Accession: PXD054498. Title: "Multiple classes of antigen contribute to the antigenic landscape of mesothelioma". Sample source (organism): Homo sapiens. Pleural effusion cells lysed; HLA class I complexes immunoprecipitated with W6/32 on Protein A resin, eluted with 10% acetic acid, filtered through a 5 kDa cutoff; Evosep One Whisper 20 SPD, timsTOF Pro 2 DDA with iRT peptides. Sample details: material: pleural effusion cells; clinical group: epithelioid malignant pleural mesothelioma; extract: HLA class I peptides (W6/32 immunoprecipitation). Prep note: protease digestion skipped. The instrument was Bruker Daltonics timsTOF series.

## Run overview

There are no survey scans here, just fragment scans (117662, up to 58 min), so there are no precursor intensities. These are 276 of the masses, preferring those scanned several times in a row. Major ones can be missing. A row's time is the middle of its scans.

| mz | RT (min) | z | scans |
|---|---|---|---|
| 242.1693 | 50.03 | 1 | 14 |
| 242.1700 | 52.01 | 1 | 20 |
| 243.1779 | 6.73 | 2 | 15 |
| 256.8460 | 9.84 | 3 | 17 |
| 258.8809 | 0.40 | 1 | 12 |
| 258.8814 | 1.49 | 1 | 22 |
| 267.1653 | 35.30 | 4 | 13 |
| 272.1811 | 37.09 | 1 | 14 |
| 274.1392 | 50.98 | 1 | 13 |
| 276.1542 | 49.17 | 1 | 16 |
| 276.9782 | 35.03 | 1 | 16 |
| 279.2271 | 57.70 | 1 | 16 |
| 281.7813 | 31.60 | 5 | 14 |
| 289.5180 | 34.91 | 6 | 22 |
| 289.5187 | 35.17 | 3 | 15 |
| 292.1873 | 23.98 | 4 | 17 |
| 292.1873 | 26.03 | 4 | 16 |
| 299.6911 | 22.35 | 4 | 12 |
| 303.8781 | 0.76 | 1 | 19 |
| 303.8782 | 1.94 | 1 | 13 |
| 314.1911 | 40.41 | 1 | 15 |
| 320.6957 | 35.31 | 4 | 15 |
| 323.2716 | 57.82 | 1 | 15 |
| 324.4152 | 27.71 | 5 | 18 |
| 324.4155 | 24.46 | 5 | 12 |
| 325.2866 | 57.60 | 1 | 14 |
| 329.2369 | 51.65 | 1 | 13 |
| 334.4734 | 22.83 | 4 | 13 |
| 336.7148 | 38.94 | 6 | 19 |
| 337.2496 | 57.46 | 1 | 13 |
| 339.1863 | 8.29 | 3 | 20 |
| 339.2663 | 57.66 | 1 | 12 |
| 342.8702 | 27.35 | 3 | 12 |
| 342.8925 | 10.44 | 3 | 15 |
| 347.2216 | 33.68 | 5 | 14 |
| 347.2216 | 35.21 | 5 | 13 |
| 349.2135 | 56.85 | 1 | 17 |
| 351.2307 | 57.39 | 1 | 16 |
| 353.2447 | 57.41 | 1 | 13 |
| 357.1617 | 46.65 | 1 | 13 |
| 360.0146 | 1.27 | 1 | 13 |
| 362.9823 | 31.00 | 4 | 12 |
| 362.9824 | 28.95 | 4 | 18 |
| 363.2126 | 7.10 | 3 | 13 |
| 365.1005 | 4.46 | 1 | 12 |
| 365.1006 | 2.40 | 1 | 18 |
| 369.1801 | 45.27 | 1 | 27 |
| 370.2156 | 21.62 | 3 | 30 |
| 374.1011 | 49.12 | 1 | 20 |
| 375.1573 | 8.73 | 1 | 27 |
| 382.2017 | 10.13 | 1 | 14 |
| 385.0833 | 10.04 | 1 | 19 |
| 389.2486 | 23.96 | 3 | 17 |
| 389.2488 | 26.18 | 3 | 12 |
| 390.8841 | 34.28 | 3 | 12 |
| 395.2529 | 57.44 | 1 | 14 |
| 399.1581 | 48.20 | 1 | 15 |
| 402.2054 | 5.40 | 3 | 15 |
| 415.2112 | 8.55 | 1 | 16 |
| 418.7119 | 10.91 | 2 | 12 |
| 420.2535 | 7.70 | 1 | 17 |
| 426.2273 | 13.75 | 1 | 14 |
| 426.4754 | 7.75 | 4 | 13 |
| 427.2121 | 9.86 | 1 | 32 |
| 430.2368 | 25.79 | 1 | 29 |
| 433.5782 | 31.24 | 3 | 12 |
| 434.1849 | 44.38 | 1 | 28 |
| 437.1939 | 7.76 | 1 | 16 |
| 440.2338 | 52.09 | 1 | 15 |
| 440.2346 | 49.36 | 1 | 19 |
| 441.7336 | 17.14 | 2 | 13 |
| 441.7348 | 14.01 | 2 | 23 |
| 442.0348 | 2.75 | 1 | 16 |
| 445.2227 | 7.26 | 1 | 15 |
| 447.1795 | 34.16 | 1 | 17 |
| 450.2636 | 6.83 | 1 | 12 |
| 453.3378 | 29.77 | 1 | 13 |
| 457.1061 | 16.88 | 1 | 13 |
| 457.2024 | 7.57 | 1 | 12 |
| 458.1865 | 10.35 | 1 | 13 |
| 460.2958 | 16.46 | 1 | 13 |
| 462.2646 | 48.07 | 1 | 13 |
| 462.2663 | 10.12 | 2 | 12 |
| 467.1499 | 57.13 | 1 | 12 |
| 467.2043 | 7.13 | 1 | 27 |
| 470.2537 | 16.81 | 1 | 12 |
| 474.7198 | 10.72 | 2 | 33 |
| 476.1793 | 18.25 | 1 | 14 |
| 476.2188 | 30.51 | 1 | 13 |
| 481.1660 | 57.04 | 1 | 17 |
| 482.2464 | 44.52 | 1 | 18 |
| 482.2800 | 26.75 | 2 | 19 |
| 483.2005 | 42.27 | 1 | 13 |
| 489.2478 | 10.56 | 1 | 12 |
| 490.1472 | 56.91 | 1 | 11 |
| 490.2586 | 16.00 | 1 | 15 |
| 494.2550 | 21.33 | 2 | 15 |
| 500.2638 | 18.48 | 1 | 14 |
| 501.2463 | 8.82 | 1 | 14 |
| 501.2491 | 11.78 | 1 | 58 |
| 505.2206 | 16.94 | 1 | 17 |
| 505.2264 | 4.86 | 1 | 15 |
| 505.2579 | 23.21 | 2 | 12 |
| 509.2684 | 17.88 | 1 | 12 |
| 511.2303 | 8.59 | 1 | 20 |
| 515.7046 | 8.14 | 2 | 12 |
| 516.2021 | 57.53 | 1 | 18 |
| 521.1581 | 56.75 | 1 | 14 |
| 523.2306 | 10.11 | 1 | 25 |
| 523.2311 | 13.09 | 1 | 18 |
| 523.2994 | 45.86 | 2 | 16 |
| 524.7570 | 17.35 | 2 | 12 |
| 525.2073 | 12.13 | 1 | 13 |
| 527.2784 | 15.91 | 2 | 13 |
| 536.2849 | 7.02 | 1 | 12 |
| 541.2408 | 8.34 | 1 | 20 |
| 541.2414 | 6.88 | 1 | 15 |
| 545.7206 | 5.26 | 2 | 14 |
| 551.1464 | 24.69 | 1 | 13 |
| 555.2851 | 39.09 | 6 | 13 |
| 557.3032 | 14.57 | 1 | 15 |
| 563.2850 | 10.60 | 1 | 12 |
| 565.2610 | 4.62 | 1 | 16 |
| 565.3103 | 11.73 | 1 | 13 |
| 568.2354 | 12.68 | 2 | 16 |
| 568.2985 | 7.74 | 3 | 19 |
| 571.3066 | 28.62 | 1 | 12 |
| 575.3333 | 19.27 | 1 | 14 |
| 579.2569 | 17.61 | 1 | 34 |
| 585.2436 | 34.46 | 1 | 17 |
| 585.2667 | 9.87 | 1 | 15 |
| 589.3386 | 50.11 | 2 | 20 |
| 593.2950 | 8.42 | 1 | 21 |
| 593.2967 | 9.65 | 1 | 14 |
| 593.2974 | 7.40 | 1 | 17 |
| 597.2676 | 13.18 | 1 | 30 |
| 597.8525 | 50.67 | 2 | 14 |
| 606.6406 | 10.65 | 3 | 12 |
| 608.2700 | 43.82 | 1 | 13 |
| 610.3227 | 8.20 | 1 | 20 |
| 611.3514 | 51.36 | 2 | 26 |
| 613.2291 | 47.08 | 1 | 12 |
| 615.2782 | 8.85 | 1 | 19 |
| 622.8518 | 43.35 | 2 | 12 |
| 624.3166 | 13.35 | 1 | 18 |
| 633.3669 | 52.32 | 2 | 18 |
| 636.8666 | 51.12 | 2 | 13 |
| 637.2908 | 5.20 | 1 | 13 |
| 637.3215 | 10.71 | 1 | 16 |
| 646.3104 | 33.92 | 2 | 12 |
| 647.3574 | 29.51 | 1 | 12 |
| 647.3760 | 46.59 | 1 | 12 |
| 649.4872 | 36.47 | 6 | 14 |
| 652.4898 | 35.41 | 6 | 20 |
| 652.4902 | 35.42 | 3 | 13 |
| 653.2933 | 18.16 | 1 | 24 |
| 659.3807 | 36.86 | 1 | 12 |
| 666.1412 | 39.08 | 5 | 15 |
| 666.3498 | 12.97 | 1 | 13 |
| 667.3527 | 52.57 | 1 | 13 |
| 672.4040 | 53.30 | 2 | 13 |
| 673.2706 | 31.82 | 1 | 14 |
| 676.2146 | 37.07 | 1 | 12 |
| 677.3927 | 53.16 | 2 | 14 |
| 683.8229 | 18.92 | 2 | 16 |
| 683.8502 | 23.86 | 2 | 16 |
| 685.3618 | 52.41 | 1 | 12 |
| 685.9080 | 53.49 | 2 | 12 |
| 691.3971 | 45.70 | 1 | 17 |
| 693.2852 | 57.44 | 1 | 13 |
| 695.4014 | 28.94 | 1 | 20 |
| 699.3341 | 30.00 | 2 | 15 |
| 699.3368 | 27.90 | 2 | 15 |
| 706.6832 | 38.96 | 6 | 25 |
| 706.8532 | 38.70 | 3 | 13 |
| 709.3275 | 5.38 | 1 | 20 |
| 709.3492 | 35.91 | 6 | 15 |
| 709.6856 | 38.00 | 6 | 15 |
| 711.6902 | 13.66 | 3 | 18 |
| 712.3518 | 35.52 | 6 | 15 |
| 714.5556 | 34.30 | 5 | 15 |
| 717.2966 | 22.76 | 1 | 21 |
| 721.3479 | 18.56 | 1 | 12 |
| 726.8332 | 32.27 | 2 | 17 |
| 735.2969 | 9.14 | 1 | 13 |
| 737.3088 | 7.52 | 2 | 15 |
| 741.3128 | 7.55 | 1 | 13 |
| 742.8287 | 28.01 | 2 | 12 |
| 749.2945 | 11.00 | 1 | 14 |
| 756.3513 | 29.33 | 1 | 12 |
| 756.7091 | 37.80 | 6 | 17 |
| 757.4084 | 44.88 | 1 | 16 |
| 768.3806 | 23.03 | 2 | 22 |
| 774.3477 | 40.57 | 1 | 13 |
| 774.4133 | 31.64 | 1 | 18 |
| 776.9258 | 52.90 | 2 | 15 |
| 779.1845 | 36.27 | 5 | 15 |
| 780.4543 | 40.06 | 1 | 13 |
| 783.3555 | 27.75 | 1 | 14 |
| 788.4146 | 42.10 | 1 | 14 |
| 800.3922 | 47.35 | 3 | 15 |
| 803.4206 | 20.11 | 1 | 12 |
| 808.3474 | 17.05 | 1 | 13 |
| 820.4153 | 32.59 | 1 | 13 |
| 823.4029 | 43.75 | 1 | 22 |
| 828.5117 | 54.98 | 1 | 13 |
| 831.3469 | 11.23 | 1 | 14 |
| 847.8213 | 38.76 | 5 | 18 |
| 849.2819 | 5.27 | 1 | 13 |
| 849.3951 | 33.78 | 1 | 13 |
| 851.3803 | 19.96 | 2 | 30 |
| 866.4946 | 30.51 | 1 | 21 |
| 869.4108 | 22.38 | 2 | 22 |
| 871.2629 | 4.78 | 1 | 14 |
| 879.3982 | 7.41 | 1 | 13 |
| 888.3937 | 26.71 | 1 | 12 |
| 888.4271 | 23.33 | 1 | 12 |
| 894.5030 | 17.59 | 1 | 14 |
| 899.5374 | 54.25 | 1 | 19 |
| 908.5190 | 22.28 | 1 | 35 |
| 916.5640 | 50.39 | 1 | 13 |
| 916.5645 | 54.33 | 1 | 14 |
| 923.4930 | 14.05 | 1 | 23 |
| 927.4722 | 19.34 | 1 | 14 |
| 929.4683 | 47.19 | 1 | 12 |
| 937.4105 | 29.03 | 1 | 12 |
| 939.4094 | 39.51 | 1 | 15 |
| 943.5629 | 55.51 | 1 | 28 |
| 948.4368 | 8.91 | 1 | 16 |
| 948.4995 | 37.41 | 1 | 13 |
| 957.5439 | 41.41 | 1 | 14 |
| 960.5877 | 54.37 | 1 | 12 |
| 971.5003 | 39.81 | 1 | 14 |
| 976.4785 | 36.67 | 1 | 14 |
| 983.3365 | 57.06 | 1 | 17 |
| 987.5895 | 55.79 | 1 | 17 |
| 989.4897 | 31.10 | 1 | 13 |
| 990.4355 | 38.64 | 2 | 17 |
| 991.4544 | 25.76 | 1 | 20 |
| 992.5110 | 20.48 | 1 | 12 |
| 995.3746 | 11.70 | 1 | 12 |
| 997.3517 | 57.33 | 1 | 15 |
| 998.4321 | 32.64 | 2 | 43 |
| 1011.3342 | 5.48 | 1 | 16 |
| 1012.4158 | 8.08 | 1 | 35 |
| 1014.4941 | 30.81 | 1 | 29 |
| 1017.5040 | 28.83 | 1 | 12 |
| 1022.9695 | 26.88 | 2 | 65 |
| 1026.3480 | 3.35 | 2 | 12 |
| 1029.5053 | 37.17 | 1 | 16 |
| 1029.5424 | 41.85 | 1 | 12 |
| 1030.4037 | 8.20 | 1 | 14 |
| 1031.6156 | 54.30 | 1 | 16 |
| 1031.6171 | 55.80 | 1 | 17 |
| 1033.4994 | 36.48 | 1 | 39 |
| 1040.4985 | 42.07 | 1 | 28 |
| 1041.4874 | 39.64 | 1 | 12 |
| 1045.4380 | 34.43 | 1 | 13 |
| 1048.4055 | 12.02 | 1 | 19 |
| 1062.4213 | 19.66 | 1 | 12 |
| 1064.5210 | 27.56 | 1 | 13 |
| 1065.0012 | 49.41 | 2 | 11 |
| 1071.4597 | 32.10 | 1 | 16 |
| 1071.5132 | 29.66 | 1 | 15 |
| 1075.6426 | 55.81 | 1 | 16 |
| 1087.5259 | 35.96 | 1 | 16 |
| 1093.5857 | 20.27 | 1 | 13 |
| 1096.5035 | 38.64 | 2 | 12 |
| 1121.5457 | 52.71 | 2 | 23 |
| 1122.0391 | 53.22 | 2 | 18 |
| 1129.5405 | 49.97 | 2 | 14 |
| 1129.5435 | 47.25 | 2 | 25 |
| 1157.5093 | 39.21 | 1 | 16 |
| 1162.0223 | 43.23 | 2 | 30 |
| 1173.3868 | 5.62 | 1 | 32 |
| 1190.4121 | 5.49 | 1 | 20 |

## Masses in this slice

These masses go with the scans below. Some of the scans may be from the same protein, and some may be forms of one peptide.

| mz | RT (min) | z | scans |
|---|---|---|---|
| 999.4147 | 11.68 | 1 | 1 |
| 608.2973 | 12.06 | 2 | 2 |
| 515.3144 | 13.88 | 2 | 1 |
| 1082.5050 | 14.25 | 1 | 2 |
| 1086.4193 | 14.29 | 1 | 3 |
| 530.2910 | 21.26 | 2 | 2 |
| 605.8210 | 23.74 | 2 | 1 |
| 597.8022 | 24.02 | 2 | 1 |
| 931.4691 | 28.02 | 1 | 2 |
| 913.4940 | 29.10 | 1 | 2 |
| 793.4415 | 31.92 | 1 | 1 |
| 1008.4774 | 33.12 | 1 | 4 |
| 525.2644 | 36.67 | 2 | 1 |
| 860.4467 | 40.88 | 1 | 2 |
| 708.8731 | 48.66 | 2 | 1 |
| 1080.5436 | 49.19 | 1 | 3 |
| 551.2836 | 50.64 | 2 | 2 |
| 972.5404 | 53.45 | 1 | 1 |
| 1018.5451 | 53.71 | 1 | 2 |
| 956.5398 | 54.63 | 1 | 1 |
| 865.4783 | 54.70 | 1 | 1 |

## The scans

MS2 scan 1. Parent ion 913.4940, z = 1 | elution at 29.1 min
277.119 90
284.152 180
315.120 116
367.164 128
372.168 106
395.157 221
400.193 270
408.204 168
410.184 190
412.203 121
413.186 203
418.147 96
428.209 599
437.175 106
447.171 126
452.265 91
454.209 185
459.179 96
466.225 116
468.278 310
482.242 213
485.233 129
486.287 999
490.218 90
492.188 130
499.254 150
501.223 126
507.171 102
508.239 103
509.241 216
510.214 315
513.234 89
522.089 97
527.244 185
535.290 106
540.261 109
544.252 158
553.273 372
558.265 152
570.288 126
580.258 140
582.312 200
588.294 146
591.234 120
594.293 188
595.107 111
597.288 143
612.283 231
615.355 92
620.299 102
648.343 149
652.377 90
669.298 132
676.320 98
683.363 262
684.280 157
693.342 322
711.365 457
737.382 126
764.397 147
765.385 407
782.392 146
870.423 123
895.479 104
Peptide matches: {"LANEPSVAL": "strong", "APATSPSVAL": "very weak"}
More than one sequence is compatible with the scan.
Source protein: BLOC-1-related complex subunit 8 (BORCS8, Q96FH0)
Peak annotations, taking the likeliest candidate:
284.152 → internal PSV
410.184 → b4-H2O
428.209 → b4
468.278 → y5-H2O
486.287 → y5
508.239 → b5-NH3
594.293 → b6-H2O
612.283 → b6
683.363 → a7
693.342 → b7-H2O
711.365 → b7
764.397 → b8-H2O
765.385 → b8-NH3
782.392 → b8
895.479 → precursor-H2O

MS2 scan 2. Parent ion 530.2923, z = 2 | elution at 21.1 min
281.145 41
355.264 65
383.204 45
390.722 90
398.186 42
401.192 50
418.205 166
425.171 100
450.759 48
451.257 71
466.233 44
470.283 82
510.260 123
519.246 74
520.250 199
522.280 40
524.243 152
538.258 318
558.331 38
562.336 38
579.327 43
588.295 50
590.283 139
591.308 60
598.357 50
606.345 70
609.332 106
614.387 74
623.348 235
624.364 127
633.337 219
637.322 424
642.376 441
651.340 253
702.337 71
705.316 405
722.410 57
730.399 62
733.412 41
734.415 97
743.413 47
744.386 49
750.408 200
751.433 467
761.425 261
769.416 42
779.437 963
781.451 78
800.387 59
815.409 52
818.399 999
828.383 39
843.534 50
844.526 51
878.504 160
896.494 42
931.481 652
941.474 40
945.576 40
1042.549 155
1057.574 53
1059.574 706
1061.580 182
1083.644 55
Peptide matches: {"KLLDATHVY": "very strong"}
Source protein: Monocarboxylate transporter 4 (SLC16A3, O15427)
Peak annotations:
281.145 → y2
355.264 → b3
418.205 → y3
425.171 → internal DATH
466.233 → y8++
470.283 → b4
519.246 → y4
590.283 → y5
614.387 → a6
624.364 → b6-H2O
642.376 → b6
705.316 → y6
751.433 → a7
761.425 → b7-H2O
779.437 → b7
800.387 → y7-H2O
818.399 → y7
878.504 → b8
931.481 → y8
1059.574 → precursor

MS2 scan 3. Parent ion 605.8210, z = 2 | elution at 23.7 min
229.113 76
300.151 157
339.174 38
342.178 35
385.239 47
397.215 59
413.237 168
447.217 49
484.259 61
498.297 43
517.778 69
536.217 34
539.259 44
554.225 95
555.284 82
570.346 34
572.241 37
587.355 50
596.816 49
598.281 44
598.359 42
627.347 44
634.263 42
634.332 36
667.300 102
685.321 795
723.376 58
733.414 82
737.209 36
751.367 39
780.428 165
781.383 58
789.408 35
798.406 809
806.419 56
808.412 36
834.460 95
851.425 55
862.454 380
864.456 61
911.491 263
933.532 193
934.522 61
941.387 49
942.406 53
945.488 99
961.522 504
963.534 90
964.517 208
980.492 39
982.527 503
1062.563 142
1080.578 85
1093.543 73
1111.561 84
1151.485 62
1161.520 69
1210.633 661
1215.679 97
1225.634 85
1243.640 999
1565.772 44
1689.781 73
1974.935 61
Peptide matches: {"VEALISNSHQL": "very strong"}
Source protein: Transcription factor Maf (MAF, O75444)
Peak annotations:
229.113 → b2
300.151 → b3
385.239 → a4
397.215 → y3
413.237 → b4
484.259 → y4
596.816 → precursor-H2O++
598.281 → y5
667.300 → y6-H2O
685.321 → y6
781.383 → y7-NH3
798.406 → y7
911.491 → y8
964.517 → y9-H2O
982.527 → y9
1093.543 → y10-H2O
1111.561 → y10
1210.633 → precursor

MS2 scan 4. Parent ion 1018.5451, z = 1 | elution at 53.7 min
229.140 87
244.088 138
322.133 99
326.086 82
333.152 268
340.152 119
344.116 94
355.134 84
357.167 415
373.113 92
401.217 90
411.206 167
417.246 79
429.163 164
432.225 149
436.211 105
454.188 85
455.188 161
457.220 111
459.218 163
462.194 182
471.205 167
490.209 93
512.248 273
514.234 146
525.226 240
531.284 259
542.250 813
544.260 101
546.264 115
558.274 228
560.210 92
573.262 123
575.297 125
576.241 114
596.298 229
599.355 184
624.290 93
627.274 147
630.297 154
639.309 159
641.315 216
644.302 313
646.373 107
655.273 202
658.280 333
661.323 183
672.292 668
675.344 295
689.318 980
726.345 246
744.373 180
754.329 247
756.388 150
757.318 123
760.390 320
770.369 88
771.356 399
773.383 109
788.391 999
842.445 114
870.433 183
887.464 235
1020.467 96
Peptide matches: {"NEINAFVVL": "very strong"}
Source protein: Beta-alanine-activating enzyme (AASDH, Q4L235)
Peak annotations:
244.088 → b2
333.152 → internal NAF
357.167 → b3
417.246 → internal AFVV
432.225 → internal NAFV
454.188 → b4-NH3
471.205 → b4
525.226 → b5-NH3
542.250 → b5
661.323 → a6
672.292 → b6-NH3
689.318 → b6
760.390 → a7
770.369 → b7-H2O
771.356 → b7-NH3
788.391 → b7
870.433 → b8-NH3
887.464 → b8

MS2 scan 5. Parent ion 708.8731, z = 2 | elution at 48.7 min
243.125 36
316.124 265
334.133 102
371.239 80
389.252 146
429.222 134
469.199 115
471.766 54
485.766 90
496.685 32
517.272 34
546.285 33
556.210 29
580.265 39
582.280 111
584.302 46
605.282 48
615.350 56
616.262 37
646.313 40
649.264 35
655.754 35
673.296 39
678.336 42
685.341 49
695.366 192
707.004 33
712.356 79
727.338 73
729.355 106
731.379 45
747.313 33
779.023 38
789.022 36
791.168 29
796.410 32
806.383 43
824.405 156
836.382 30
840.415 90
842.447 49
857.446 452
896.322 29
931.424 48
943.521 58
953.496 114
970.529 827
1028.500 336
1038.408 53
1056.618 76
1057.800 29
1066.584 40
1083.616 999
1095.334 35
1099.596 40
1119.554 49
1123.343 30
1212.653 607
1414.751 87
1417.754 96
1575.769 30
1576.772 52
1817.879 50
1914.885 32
Peptide matches: {"KIFPENQIIEW": "very strong"}
Source protein: Serine/threonine-protein kinase Nek11 (NEK11, Q8NG66)
Peak annotations:
316.124 → y2-H2O
334.133 → y2
371.239 → b3-H2O
389.252 → b3
429.222 → b7++
469.199 → internal PENQ
485.766 → b8++
582.280 → internal PENQI
615.350 → b5
695.366 → internal PENQII
712.356 → b6-NH3
840.415 → b7-NH3
857.446 → b7
953.496 → b8-NH3
970.529 → b8
1028.500 → y8
1066.584 → b9-NH3
1083.616 → b9
1212.653 → b10

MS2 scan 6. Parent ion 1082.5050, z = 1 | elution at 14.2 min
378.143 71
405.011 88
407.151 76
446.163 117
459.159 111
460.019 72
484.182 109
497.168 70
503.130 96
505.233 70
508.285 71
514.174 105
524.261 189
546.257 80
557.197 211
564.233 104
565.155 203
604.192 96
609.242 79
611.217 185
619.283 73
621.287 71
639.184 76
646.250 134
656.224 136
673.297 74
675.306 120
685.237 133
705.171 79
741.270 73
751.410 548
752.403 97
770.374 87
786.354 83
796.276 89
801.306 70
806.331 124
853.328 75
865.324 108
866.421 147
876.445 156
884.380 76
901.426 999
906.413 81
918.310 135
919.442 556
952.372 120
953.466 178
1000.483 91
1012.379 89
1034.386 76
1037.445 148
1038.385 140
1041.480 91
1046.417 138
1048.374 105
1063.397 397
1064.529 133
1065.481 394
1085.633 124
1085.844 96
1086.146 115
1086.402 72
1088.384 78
Peptide matches: {"ESDINSVRY": "strong", "SEDVSQRVY": "very weak"}
More than one sequence is compatible with the scan.
Source protein: Guanine nucleotide-binding protein subunit beta-5 (GNB5, O14775)
Peak annotations, taking the likeliest candidate:
524.261 → y4
621.287 → y5-NH3
646.250 → b6
751.410 → y6
752.403 → y6 isotope
866.421 → y7
884.380 → b8-NH3
901.426 → b8
953.466 → y8
1064.529 → precursor-H2O
1065.481 → precursor-NH3

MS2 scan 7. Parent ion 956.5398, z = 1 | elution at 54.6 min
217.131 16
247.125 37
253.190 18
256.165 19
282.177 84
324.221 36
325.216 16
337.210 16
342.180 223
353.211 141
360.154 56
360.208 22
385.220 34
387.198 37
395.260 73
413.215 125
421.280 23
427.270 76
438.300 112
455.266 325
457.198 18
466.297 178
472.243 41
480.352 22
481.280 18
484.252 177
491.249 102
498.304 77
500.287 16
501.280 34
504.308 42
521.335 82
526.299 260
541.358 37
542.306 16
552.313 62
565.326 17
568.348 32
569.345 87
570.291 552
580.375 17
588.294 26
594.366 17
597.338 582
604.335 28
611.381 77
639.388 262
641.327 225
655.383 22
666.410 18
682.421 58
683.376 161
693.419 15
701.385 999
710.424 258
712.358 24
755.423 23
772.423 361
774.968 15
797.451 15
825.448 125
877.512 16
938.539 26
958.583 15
Peptide matches: {"LAAPIMLDL": "very strong"}
Source protein: Inositol-3-phosphate synthase 1 (ISYNA1, Q9NPH2)
Peak annotations:
247.125 → y2
256.165 → b3
282.177 → internal API
325.216 → a4
342.180 → internal PIM
353.211 → b4
360.154 → internal MLD
360.208 → y3
413.215 → internal APIM
438.300 → a5
455.266 → internal PIML
466.297 → b5
491.249 → y4
569.345 → a6
570.291 → internal PIMLD
597.338 → b6
604.335 → y5
682.421 → a7
683.376 → y6-H2O
701.385 → y6
710.424 → b7
772.423 → y7
797.451 → a8
825.448 → b8
938.539 → precursor-H2O

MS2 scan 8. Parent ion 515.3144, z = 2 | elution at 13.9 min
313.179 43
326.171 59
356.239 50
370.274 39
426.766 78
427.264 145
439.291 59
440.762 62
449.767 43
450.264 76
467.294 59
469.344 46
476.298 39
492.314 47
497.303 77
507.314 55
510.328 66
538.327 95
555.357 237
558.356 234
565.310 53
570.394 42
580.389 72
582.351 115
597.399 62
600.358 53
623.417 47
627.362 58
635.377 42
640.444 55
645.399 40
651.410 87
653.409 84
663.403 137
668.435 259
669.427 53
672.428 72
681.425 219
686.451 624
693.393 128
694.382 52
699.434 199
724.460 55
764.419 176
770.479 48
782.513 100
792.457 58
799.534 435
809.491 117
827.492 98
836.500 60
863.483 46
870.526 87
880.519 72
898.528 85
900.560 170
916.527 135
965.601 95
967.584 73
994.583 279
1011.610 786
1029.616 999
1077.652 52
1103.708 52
Peptide matches: {"ETLKKVQAL": "very strong"}
Source protein: Coiled-coil domain-containing protein 106 (CCDC106, Q9BWC9)
Peak annotations:
313.179 → y3-H2O
326.171 → b3-H2O
370.274 → internal LKK
427.264 → internal KVQA
440.762 → b8-H2O++
449.767 → b8++
469.344 → internal LKKV
558.356 → y5
582.351 → b5-H2O
669.427 → y6-NH3
681.425 → b6-H2O
686.451 → y6
699.434 → b6
782.513 → y7-NH3
799.534 → y7
827.492 → b7
870.526 → a8
880.519 → b8-H2O
898.528 → b8
1029.616 → precursor

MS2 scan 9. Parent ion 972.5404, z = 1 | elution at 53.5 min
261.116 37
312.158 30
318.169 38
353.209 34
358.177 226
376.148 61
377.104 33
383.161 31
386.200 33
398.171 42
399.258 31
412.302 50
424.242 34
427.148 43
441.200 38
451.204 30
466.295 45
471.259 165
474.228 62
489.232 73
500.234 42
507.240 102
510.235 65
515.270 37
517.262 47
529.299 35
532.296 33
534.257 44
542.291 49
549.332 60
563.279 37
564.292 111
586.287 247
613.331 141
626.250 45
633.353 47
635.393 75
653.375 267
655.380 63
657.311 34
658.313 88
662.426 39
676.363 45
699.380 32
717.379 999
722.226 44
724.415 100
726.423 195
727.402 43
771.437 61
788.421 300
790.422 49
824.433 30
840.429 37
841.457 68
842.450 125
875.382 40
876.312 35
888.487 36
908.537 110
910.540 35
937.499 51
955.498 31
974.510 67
Against scan 7, this peptide measures about 16.00 Da heavier. Recurring here: that scan's b4 and b5. Shifted by that mass: scan 7's b6 to 613.331, b7 to 726.423, b8 to 841.457, y4 to 507.240, y6 to 717.379.
Peptide matches: {"LAAPIM(+15.99)LDL": "very strong"}
Source protein: Inositol-3-phosphate synthase 1 (ISYNA1, Q9NPH2)
Peak annotations:
353.209 → b4
358.177 → internal PIM(+15.99)
376.148 → internal M(+15.99)LD
466.295 → b5
471.259 → internal PIM(+15.99)L
489.232 → y4-H2O
507.240 → y4
549.332 → b6-CH4SO
586.287 → internal PIM(+15.99)LD
613.331 → b6
653.375 → y6-CH4SO
662.426 → b7-CH4SO
699.380 → y6-H2O
717.379 → y6
724.415 → y7-CH4SO
726.423 → b7
788.421 → y7
841.457 → b8
908.537 → precursor-CH4SO
955.498 → precursor-NH3

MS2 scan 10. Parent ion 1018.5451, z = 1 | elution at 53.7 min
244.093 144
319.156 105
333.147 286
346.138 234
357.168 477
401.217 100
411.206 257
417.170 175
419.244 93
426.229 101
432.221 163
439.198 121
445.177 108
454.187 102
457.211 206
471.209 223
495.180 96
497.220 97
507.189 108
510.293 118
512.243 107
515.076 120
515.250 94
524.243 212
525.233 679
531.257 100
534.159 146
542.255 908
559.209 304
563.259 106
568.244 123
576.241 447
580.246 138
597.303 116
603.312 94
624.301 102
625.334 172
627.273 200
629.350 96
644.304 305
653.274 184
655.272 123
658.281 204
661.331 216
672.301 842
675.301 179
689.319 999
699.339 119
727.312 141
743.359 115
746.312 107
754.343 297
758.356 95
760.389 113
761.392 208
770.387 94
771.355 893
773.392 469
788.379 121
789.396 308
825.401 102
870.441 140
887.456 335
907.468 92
Same precursor as scan 4 and at about the same time. Recurring here: that scan's b2, b3, b4, b5, b6, b7 and b8.
Peptide matches: {"NEINAFVVL": "very strong"}
Source protein: Beta-alanine-activating enzyme (AASDH, Q4L235)
Peak annotations:
244.093 → b2
333.147 → internal NAF
357.168 → b3
432.221 → internal NAFV
454.187 → b4-NH3
471.209 → b4
524.243 → b5-H2O
525.233 → b5-NH3
542.255 → b5
661.331 → a6
672.301 → b6-NH3
689.319 → b6
760.389 → a7
770.387 → b7-H2O
771.355 → b7-NH3
788.379 → b7
870.441 → b8-NH3
887.456 → b8

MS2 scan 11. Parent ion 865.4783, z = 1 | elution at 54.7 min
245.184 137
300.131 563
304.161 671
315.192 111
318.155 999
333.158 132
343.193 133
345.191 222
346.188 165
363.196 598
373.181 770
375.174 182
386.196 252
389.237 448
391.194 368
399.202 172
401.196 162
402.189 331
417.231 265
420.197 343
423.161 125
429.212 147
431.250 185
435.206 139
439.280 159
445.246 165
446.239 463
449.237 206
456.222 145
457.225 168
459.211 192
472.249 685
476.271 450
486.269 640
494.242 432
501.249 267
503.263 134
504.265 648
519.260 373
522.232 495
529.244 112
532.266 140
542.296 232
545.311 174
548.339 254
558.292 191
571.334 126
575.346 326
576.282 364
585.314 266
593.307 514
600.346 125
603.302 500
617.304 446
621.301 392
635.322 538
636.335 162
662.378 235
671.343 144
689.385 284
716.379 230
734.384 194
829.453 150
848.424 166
Peptide matches: {"VMSVGFLL": "moderate", "GLM(+15.99)VFGLL": "very weak"}
More than one sequence is compatible with the scan.
Source protein: Cytosolic Fe-S cluster assembly factor NUBP1 (NUBP1, P53384), if the peptide is right
Peak annotations, taking the likeliest candidate:
245.184 → y2
399.202 → b4-H2O
456.222 → b5-H2O
548.339 → y5
593.307 → a6
621.301 → b6
716.379 → b7-H2O
734.384 → b7

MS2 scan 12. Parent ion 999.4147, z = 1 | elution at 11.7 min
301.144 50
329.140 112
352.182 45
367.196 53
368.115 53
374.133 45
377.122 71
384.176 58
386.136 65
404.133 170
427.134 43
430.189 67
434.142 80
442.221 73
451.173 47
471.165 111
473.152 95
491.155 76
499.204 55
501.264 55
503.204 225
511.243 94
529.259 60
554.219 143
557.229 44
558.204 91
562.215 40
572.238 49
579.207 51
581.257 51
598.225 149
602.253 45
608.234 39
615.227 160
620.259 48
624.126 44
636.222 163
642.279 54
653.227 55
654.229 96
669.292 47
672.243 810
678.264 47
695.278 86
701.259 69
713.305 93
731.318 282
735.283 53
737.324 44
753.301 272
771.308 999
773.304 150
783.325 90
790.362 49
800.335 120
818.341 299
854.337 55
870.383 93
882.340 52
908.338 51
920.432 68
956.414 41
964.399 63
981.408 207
Peptide matches: {"EVVGGSSDSY": "very strong"}
Source protein: Corneodesmosin (CDSN, Q15517), a common contaminant
Peak annotations:
301.144 → internal VGGS
377.122 → internal SSDS
442.221 → b5
471.165 → y4
501.264 → a6
511.243 → b6-H2O
529.259 → b6
558.204 → y5
615.227 → y6
654.229 → y7-H2O
672.243 → y7
713.305 → b8-H2O
731.318 → b8
753.301 → y8-H2O
771.308 → y8
790.362 → a9
800.335 → b9-H2O
818.341 → b9
870.383 → y9
981.408 → precursor-H2O

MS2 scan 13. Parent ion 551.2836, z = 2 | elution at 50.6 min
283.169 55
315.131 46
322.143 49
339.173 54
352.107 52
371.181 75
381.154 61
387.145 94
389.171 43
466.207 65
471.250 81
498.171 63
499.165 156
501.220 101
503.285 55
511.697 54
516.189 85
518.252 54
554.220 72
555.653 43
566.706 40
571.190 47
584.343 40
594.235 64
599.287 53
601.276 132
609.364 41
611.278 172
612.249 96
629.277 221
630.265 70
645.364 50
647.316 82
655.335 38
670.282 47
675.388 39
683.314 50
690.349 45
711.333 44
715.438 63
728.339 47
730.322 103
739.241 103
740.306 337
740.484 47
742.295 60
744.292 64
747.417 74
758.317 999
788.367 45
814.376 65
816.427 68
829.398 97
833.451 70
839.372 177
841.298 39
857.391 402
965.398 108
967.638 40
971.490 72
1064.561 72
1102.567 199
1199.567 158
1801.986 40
Peptide matches: {"QEEELEVLL": "very strong"}
Source protein: Unconventional myosin-IXb (MYO9B, Q13459)
Peak annotations:
387.145 → b3
471.250 → internal ELEV
498.171 → b4-H2O
499.165 → b4-NH3
501.220 → internal EEEL
516.189 → b4
601.276 → a5
611.278 → b5-H2O
612.249 → b5-NH3
629.277 → b5
715.438 → y6
730.322 → a6
740.306 → b6-H2O
758.317 → b6
829.398 → a7
839.372 → b7-H2O
857.391 → b7

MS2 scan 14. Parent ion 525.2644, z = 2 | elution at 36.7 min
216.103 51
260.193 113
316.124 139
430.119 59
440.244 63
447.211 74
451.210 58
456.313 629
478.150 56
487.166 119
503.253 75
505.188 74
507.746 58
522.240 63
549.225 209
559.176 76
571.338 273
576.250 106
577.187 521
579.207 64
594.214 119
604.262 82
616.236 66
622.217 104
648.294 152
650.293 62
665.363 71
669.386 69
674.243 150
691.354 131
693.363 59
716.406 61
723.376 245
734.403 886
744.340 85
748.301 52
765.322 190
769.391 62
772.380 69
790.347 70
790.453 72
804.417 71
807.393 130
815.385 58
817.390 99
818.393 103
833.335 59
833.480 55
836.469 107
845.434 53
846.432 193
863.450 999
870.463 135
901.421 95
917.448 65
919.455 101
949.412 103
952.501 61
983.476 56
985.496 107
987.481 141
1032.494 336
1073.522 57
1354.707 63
Peptide matches: {"WEYDPVKL": "very strong"}
Source protein: Polypeptide N-acetylgalactosaminyltransferase 1 (GALNT1, Q10472)
Peak annotations:
260.193 → y2
316.124 → b2
440.244 → internal DPVK
456.313 → y4
505.188 → internal EYDP
571.338 → y5
594.214 → b4
716.406 → y6-H2O
734.403 → y6
790.347 → b6
845.434 → y7-H2O
846.432 → y7-NH3
863.450 → y7
901.421 → b7-NH3

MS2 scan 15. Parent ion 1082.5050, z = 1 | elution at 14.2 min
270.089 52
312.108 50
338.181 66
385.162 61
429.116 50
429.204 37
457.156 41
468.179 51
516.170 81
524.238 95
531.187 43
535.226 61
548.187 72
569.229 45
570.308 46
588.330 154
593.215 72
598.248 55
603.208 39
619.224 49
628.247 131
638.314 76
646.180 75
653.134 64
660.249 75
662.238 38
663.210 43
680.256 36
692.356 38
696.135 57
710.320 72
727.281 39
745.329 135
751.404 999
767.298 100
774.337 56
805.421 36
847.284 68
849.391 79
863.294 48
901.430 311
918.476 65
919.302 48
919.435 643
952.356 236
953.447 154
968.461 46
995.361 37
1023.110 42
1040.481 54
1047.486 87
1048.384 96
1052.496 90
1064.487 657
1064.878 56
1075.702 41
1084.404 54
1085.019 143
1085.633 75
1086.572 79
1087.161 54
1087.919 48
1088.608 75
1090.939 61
The same precursor as scan 6 and at about the same time. The peaks in common include that scan's b8, y6 and y8.
Peptide matches: {"ESDINSVRY": "very strong"}
Source protein: Guanine nucleotide-binding protein subunit beta-5 (GNB5, O14775)
Peak annotations:
338.181 → y2
628.247 → b6-H2O
638.314 → y5
745.329 → b7
751.404 → y6
849.391 → y7-NH3
901.430 → b8
953.447 → y8
1064.487 → precursor-H2O

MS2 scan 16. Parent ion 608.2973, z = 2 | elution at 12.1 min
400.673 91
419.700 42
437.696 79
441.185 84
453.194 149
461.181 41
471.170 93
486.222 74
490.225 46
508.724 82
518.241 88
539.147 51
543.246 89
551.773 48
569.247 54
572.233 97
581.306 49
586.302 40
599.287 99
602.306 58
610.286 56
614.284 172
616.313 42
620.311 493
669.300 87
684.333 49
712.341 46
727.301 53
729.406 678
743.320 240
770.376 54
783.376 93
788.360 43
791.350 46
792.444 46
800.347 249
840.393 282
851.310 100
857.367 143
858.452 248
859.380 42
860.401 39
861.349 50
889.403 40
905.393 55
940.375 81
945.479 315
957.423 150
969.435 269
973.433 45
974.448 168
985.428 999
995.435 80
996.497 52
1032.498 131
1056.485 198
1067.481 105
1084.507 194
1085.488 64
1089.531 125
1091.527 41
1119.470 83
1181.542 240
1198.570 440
Peptide matches: {"REAEQEGGQVL": "very strong"}
Source protein: Beta-1,3-galactosyltransferase 4 (B3GALT4, O96024)
Peak annotations:
400.673 → b7++
486.222 → b4
599.287 → precursor-H2O++
602.306 → y6
614.284 → b5
712.341 → y7-H2O
743.320 → b6
800.347 → b7
857.367 → b8
957.423 → a9
985.428 → b9
1056.485 → a10
1067.481 → b10-NH3
1084.507 → b10

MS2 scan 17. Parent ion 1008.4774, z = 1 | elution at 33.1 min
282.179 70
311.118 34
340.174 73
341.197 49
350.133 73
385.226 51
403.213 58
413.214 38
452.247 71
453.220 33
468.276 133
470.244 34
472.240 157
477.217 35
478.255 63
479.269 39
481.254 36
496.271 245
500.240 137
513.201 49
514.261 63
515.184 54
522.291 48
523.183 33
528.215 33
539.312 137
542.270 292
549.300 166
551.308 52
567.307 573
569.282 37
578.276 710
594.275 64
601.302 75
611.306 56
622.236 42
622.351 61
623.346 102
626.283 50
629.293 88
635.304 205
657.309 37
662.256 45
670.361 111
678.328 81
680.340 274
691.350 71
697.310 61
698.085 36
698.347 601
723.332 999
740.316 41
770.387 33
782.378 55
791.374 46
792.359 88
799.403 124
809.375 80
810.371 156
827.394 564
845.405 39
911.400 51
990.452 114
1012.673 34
Peptide matches: {"PTSPLAMEY": "strong"}
Source protein: Transcription factor Maf (MAF, O75444) (or a close relative)
Peak annotations:
282.179 → internal PLA
311.118 → y2
413.214 → internal PLAM
468.276 → a5
478.255 → b5-H2O
496.271 → b5
513.201 → y4
539.312 → a6
549.300 → b6-H2O
567.307 → b6
626.283 → y5
670.361 → a7
680.340 → b7-H2O
698.347 → b7
723.332 → y6
792.359 → y7-H2O
799.403 → a8
809.375 → b8-H2O
810.371 → y7
827.394 → b8
911.400 → y8
990.452 → precursor-H2O

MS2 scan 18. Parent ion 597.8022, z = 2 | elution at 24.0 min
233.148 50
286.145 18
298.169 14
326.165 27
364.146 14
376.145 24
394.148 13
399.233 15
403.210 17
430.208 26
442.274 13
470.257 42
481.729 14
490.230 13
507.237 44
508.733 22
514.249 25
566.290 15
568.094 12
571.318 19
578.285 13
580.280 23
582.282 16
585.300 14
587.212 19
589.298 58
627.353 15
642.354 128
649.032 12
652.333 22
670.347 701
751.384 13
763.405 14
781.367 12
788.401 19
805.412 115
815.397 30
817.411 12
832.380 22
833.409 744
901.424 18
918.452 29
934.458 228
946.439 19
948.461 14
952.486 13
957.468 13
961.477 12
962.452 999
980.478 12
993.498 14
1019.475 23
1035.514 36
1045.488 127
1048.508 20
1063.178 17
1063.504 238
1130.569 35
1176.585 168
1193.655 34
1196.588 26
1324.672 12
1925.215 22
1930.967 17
Peptide matches: {"REIAEAYETL": "very strong"}
Source protein: DnaJ homolog subfamily B member 9 (DNAJB9, Q9UBS3)
Peak annotations:
233.148 → y2
364.146 → internal EAY
399.233 → b3
481.729 → b8++
507.237 → y4-H2O
582.282 → b5-NH3
642.354 → a6
652.333 → b6-H2O
670.347 → b6
805.412 → a7
815.397 → b7-H2O
833.409 → b7
934.458 → a8
962.452 → b8
1035.514 → a9
1045.488 → b9-H2O
1063.504 → b9

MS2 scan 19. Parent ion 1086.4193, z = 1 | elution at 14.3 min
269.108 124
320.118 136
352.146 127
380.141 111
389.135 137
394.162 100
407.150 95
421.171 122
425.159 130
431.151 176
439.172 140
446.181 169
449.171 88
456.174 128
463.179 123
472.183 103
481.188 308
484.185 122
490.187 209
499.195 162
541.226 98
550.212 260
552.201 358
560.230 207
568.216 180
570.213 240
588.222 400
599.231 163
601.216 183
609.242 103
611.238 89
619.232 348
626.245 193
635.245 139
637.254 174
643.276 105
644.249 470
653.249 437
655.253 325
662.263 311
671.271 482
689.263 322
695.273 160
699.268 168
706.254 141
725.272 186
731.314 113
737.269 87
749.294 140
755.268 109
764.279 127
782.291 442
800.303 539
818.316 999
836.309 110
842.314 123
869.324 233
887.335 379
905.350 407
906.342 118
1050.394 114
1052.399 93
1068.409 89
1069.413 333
Peptide matches: {"YSSSYTESY": "very strong"}
Source protein: Polyadenylate-binding protein-interacting protein 1 (PAIP1, Q9H074)
Peak annotations:
269.108 → y2
352.146 → internal SYT
380.141 → y3-H2O
407.150 → b4-H2O
425.159 → b4
439.172 → internal SSYT
481.188 → y4-H2O
499.195 → y4
560.230 → a5
570.213 → b5-H2O
588.222 → b5
644.249 → y5-H2O
662.263 → y5
671.271 → b6-H2O
689.263 → b6
749.294 → y6
800.303 → b7-H2O
818.316 → b7
836.309 → y7
887.335 → b8-H2O
905.350 → b8
906.342 → b8 isotope
1068.409 → precursor-H2O
1069.413 → precursor-NH3

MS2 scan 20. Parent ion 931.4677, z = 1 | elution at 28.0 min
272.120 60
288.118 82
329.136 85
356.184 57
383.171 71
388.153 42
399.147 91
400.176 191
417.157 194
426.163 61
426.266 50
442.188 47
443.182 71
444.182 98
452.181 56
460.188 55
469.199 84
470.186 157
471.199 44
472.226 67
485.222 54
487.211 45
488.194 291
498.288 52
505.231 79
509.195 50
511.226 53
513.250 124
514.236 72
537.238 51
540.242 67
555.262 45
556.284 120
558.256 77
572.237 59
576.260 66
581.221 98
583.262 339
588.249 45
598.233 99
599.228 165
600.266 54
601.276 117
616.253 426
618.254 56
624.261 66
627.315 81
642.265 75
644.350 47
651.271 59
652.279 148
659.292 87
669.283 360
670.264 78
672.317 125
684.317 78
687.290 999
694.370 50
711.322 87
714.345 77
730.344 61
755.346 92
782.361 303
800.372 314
Peptide matches: {"SEAEAQALL": "very strong"}
Source protein: Glucosidase 2 subunit beta (PRKCSH, P14314)
Peak annotations:
272.120 → internal AEA
288.118 → b3
399.147 → b4-H2O
400.176 → internal AEAQ
417.157 → b4
426.266 → y4-H2O
470.186 → b5-H2O
488.194 → b5
498.288 → y5-NH3
588.249 → a6
599.228 → b6-NH3
616.253 → b6
644.350 → y6
659.292 → a7
669.283 → b7-H2O
670.264 → b7-NH3
687.290 → b7
782.361 → b8-H2O
800.372 → b8

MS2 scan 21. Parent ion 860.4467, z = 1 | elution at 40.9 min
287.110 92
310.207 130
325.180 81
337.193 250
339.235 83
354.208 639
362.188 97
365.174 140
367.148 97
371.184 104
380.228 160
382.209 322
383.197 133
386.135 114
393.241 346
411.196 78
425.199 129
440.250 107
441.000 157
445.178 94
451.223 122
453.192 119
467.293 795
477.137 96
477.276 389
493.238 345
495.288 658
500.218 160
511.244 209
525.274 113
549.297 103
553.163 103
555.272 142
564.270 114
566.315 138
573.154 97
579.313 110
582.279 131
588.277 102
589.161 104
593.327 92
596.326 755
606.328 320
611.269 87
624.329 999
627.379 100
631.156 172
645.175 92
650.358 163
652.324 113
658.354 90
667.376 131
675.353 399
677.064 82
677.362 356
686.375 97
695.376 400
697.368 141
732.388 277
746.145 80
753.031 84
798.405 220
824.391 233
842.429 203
Peptide matches: {"GAGPVLEAF": "very strong"}
Source protein: Unconventional myosin-IXb (MYO9B, Q13459) (or a close relative)
Peak annotations:
310.207 → internal PVL
325.180 → internal AGPV
354.208 → a5
382.209 → b5
467.293 → a6
477.276 → b6-H2O
495.288 → b6
606.328 → b7-H2O
624.329 → b7
667.376 → a8
675.353 → y6
677.362 → b8-H2O
695.376 → b8
732.388 → y7
842.429 → precursor-H2O

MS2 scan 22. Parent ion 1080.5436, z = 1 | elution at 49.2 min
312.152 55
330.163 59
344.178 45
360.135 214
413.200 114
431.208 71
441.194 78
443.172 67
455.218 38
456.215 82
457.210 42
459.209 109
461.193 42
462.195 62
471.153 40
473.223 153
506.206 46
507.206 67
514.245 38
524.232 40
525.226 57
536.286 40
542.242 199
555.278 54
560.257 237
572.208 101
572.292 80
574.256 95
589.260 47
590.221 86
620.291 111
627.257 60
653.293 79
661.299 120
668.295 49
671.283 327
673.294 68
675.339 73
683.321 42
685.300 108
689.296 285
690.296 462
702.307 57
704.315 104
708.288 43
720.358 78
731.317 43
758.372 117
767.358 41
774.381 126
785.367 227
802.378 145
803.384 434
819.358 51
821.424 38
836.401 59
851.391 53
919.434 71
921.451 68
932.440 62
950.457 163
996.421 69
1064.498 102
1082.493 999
Peptide matches: {"TEVTEEIFL": "very strong"}
Source protein: Desumoylating isopeptidase 1 (DESI1, Q6ICB0)
Peak annotations:
330.163 → b3
413.200 → b4-H2O
431.208 → b4
542.242 → b5-H2O
560.257 → b5
661.299 → a6
671.283 → b6-H2O
689.296 → b6
774.381 → a7
802.378 → b7

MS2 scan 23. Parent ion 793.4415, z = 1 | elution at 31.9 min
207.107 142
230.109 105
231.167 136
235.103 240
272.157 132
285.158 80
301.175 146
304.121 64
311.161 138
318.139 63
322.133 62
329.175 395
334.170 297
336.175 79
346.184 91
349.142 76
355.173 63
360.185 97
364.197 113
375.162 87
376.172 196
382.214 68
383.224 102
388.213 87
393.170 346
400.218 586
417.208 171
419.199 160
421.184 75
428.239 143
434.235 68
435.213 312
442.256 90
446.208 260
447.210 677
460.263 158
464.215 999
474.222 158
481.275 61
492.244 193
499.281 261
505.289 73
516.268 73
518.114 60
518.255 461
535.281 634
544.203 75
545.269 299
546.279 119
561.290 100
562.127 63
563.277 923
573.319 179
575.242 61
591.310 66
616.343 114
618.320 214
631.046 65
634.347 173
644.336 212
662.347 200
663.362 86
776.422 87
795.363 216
Peptide matches: {"YAVTGAVL": "strong"}
Source protein: Spermatogenesis-associated protein 20 (SPATA20, Q8TB22)
Peak annotations:
207.107 → a2
230.109 → internal TGA
231.167 → y2
235.103 → b2
272.157 → internal AVT
329.175 → internal AVTG
334.170 → b3
417.208 → b4-H2O
435.213 → b4
442.256 → y5-H2O
460.263 → y5
474.222 → b5-H2O
492.244 → b5
535.281 → a6
545.269 → b6-H2O
546.279 → b6-H2O isotope
563.277 → b6
634.347 → a7
644.336 → b7-H2O
662.347 → b7
776.422 → precursor-NH3

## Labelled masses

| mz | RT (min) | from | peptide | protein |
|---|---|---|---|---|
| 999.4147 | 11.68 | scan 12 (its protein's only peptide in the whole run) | EVVGGSSDSY | CDSN, a contaminant (rests on one peptide) |
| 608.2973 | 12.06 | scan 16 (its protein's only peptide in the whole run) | REAEQEGGQVL | B3GALT4 (rests on one peptide) |
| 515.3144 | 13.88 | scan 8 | ETLKKVQAL | CCDC106 |
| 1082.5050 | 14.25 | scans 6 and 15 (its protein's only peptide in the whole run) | ESDINSVRY | GNB5 (rests on one peptide) |
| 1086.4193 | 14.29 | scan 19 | YSSSYTESY | PAIP1 |
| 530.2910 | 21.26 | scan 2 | KLLDATHVY | SLC16A3 |
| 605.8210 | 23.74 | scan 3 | VEALISNSHQL | MAF |
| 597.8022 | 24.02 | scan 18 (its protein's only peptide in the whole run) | REIAEAYETL | DNAJB9 (rests on one peptide) |
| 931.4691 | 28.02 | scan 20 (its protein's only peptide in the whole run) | SEAEAQALL | PRKCSH (rests on one peptide) |
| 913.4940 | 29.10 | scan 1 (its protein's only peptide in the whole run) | LANEPSVAL | BORCS8 (rests on one peptide) |
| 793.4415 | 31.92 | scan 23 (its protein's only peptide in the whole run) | YAVTGAVL | SPATA20 (rests on one peptide) |
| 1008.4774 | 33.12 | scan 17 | PTSPLAMEY | MAF (or a close relative) |
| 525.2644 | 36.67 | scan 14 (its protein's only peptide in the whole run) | WEYDPVKL | GALNT1 (rests on one peptide) |
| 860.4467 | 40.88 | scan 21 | GAGPVLEAF | MYO9B (or a close relative) |
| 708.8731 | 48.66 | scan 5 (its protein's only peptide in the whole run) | KIFPENQIIEW | NEK11 (rests on one peptide) |
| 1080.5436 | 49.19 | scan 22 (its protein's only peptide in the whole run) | TEVTEEIFL | DESI1 (rests on one peptide) |
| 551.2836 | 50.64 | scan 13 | QEEELEVLL | MYO9B |
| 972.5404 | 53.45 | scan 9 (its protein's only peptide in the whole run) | LAAPIM(+15.99)LDL | ISYNA1 (rests on one peptide) |
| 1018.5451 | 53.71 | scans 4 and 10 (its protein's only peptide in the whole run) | NEINAFVVL | AASDH (rests on one peptide) |
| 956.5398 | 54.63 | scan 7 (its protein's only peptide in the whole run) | LAAPIMLDL | ISYNA1 (rests on one peptide) |
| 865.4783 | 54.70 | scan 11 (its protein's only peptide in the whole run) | VMSVGFLL (uncertain) | NUBP1, if the peptide is right (rests on one peptide) |

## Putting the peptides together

- Scans 3 and 17: 2 peptides of Transcription factor Maf (MAF, O75444). These scans cover residues 13-21 and 114-124 of its 373 residues. 1 of the peptides could also come from a close relative.
- Scans 13 and 21: 2 peptides of Unconventional myosin-IXb (MYO9B, Q13459). These scans cover residues 274-282 and 1942-1950 of its 2157 residues. 1 of the peptides could also come from a close relative.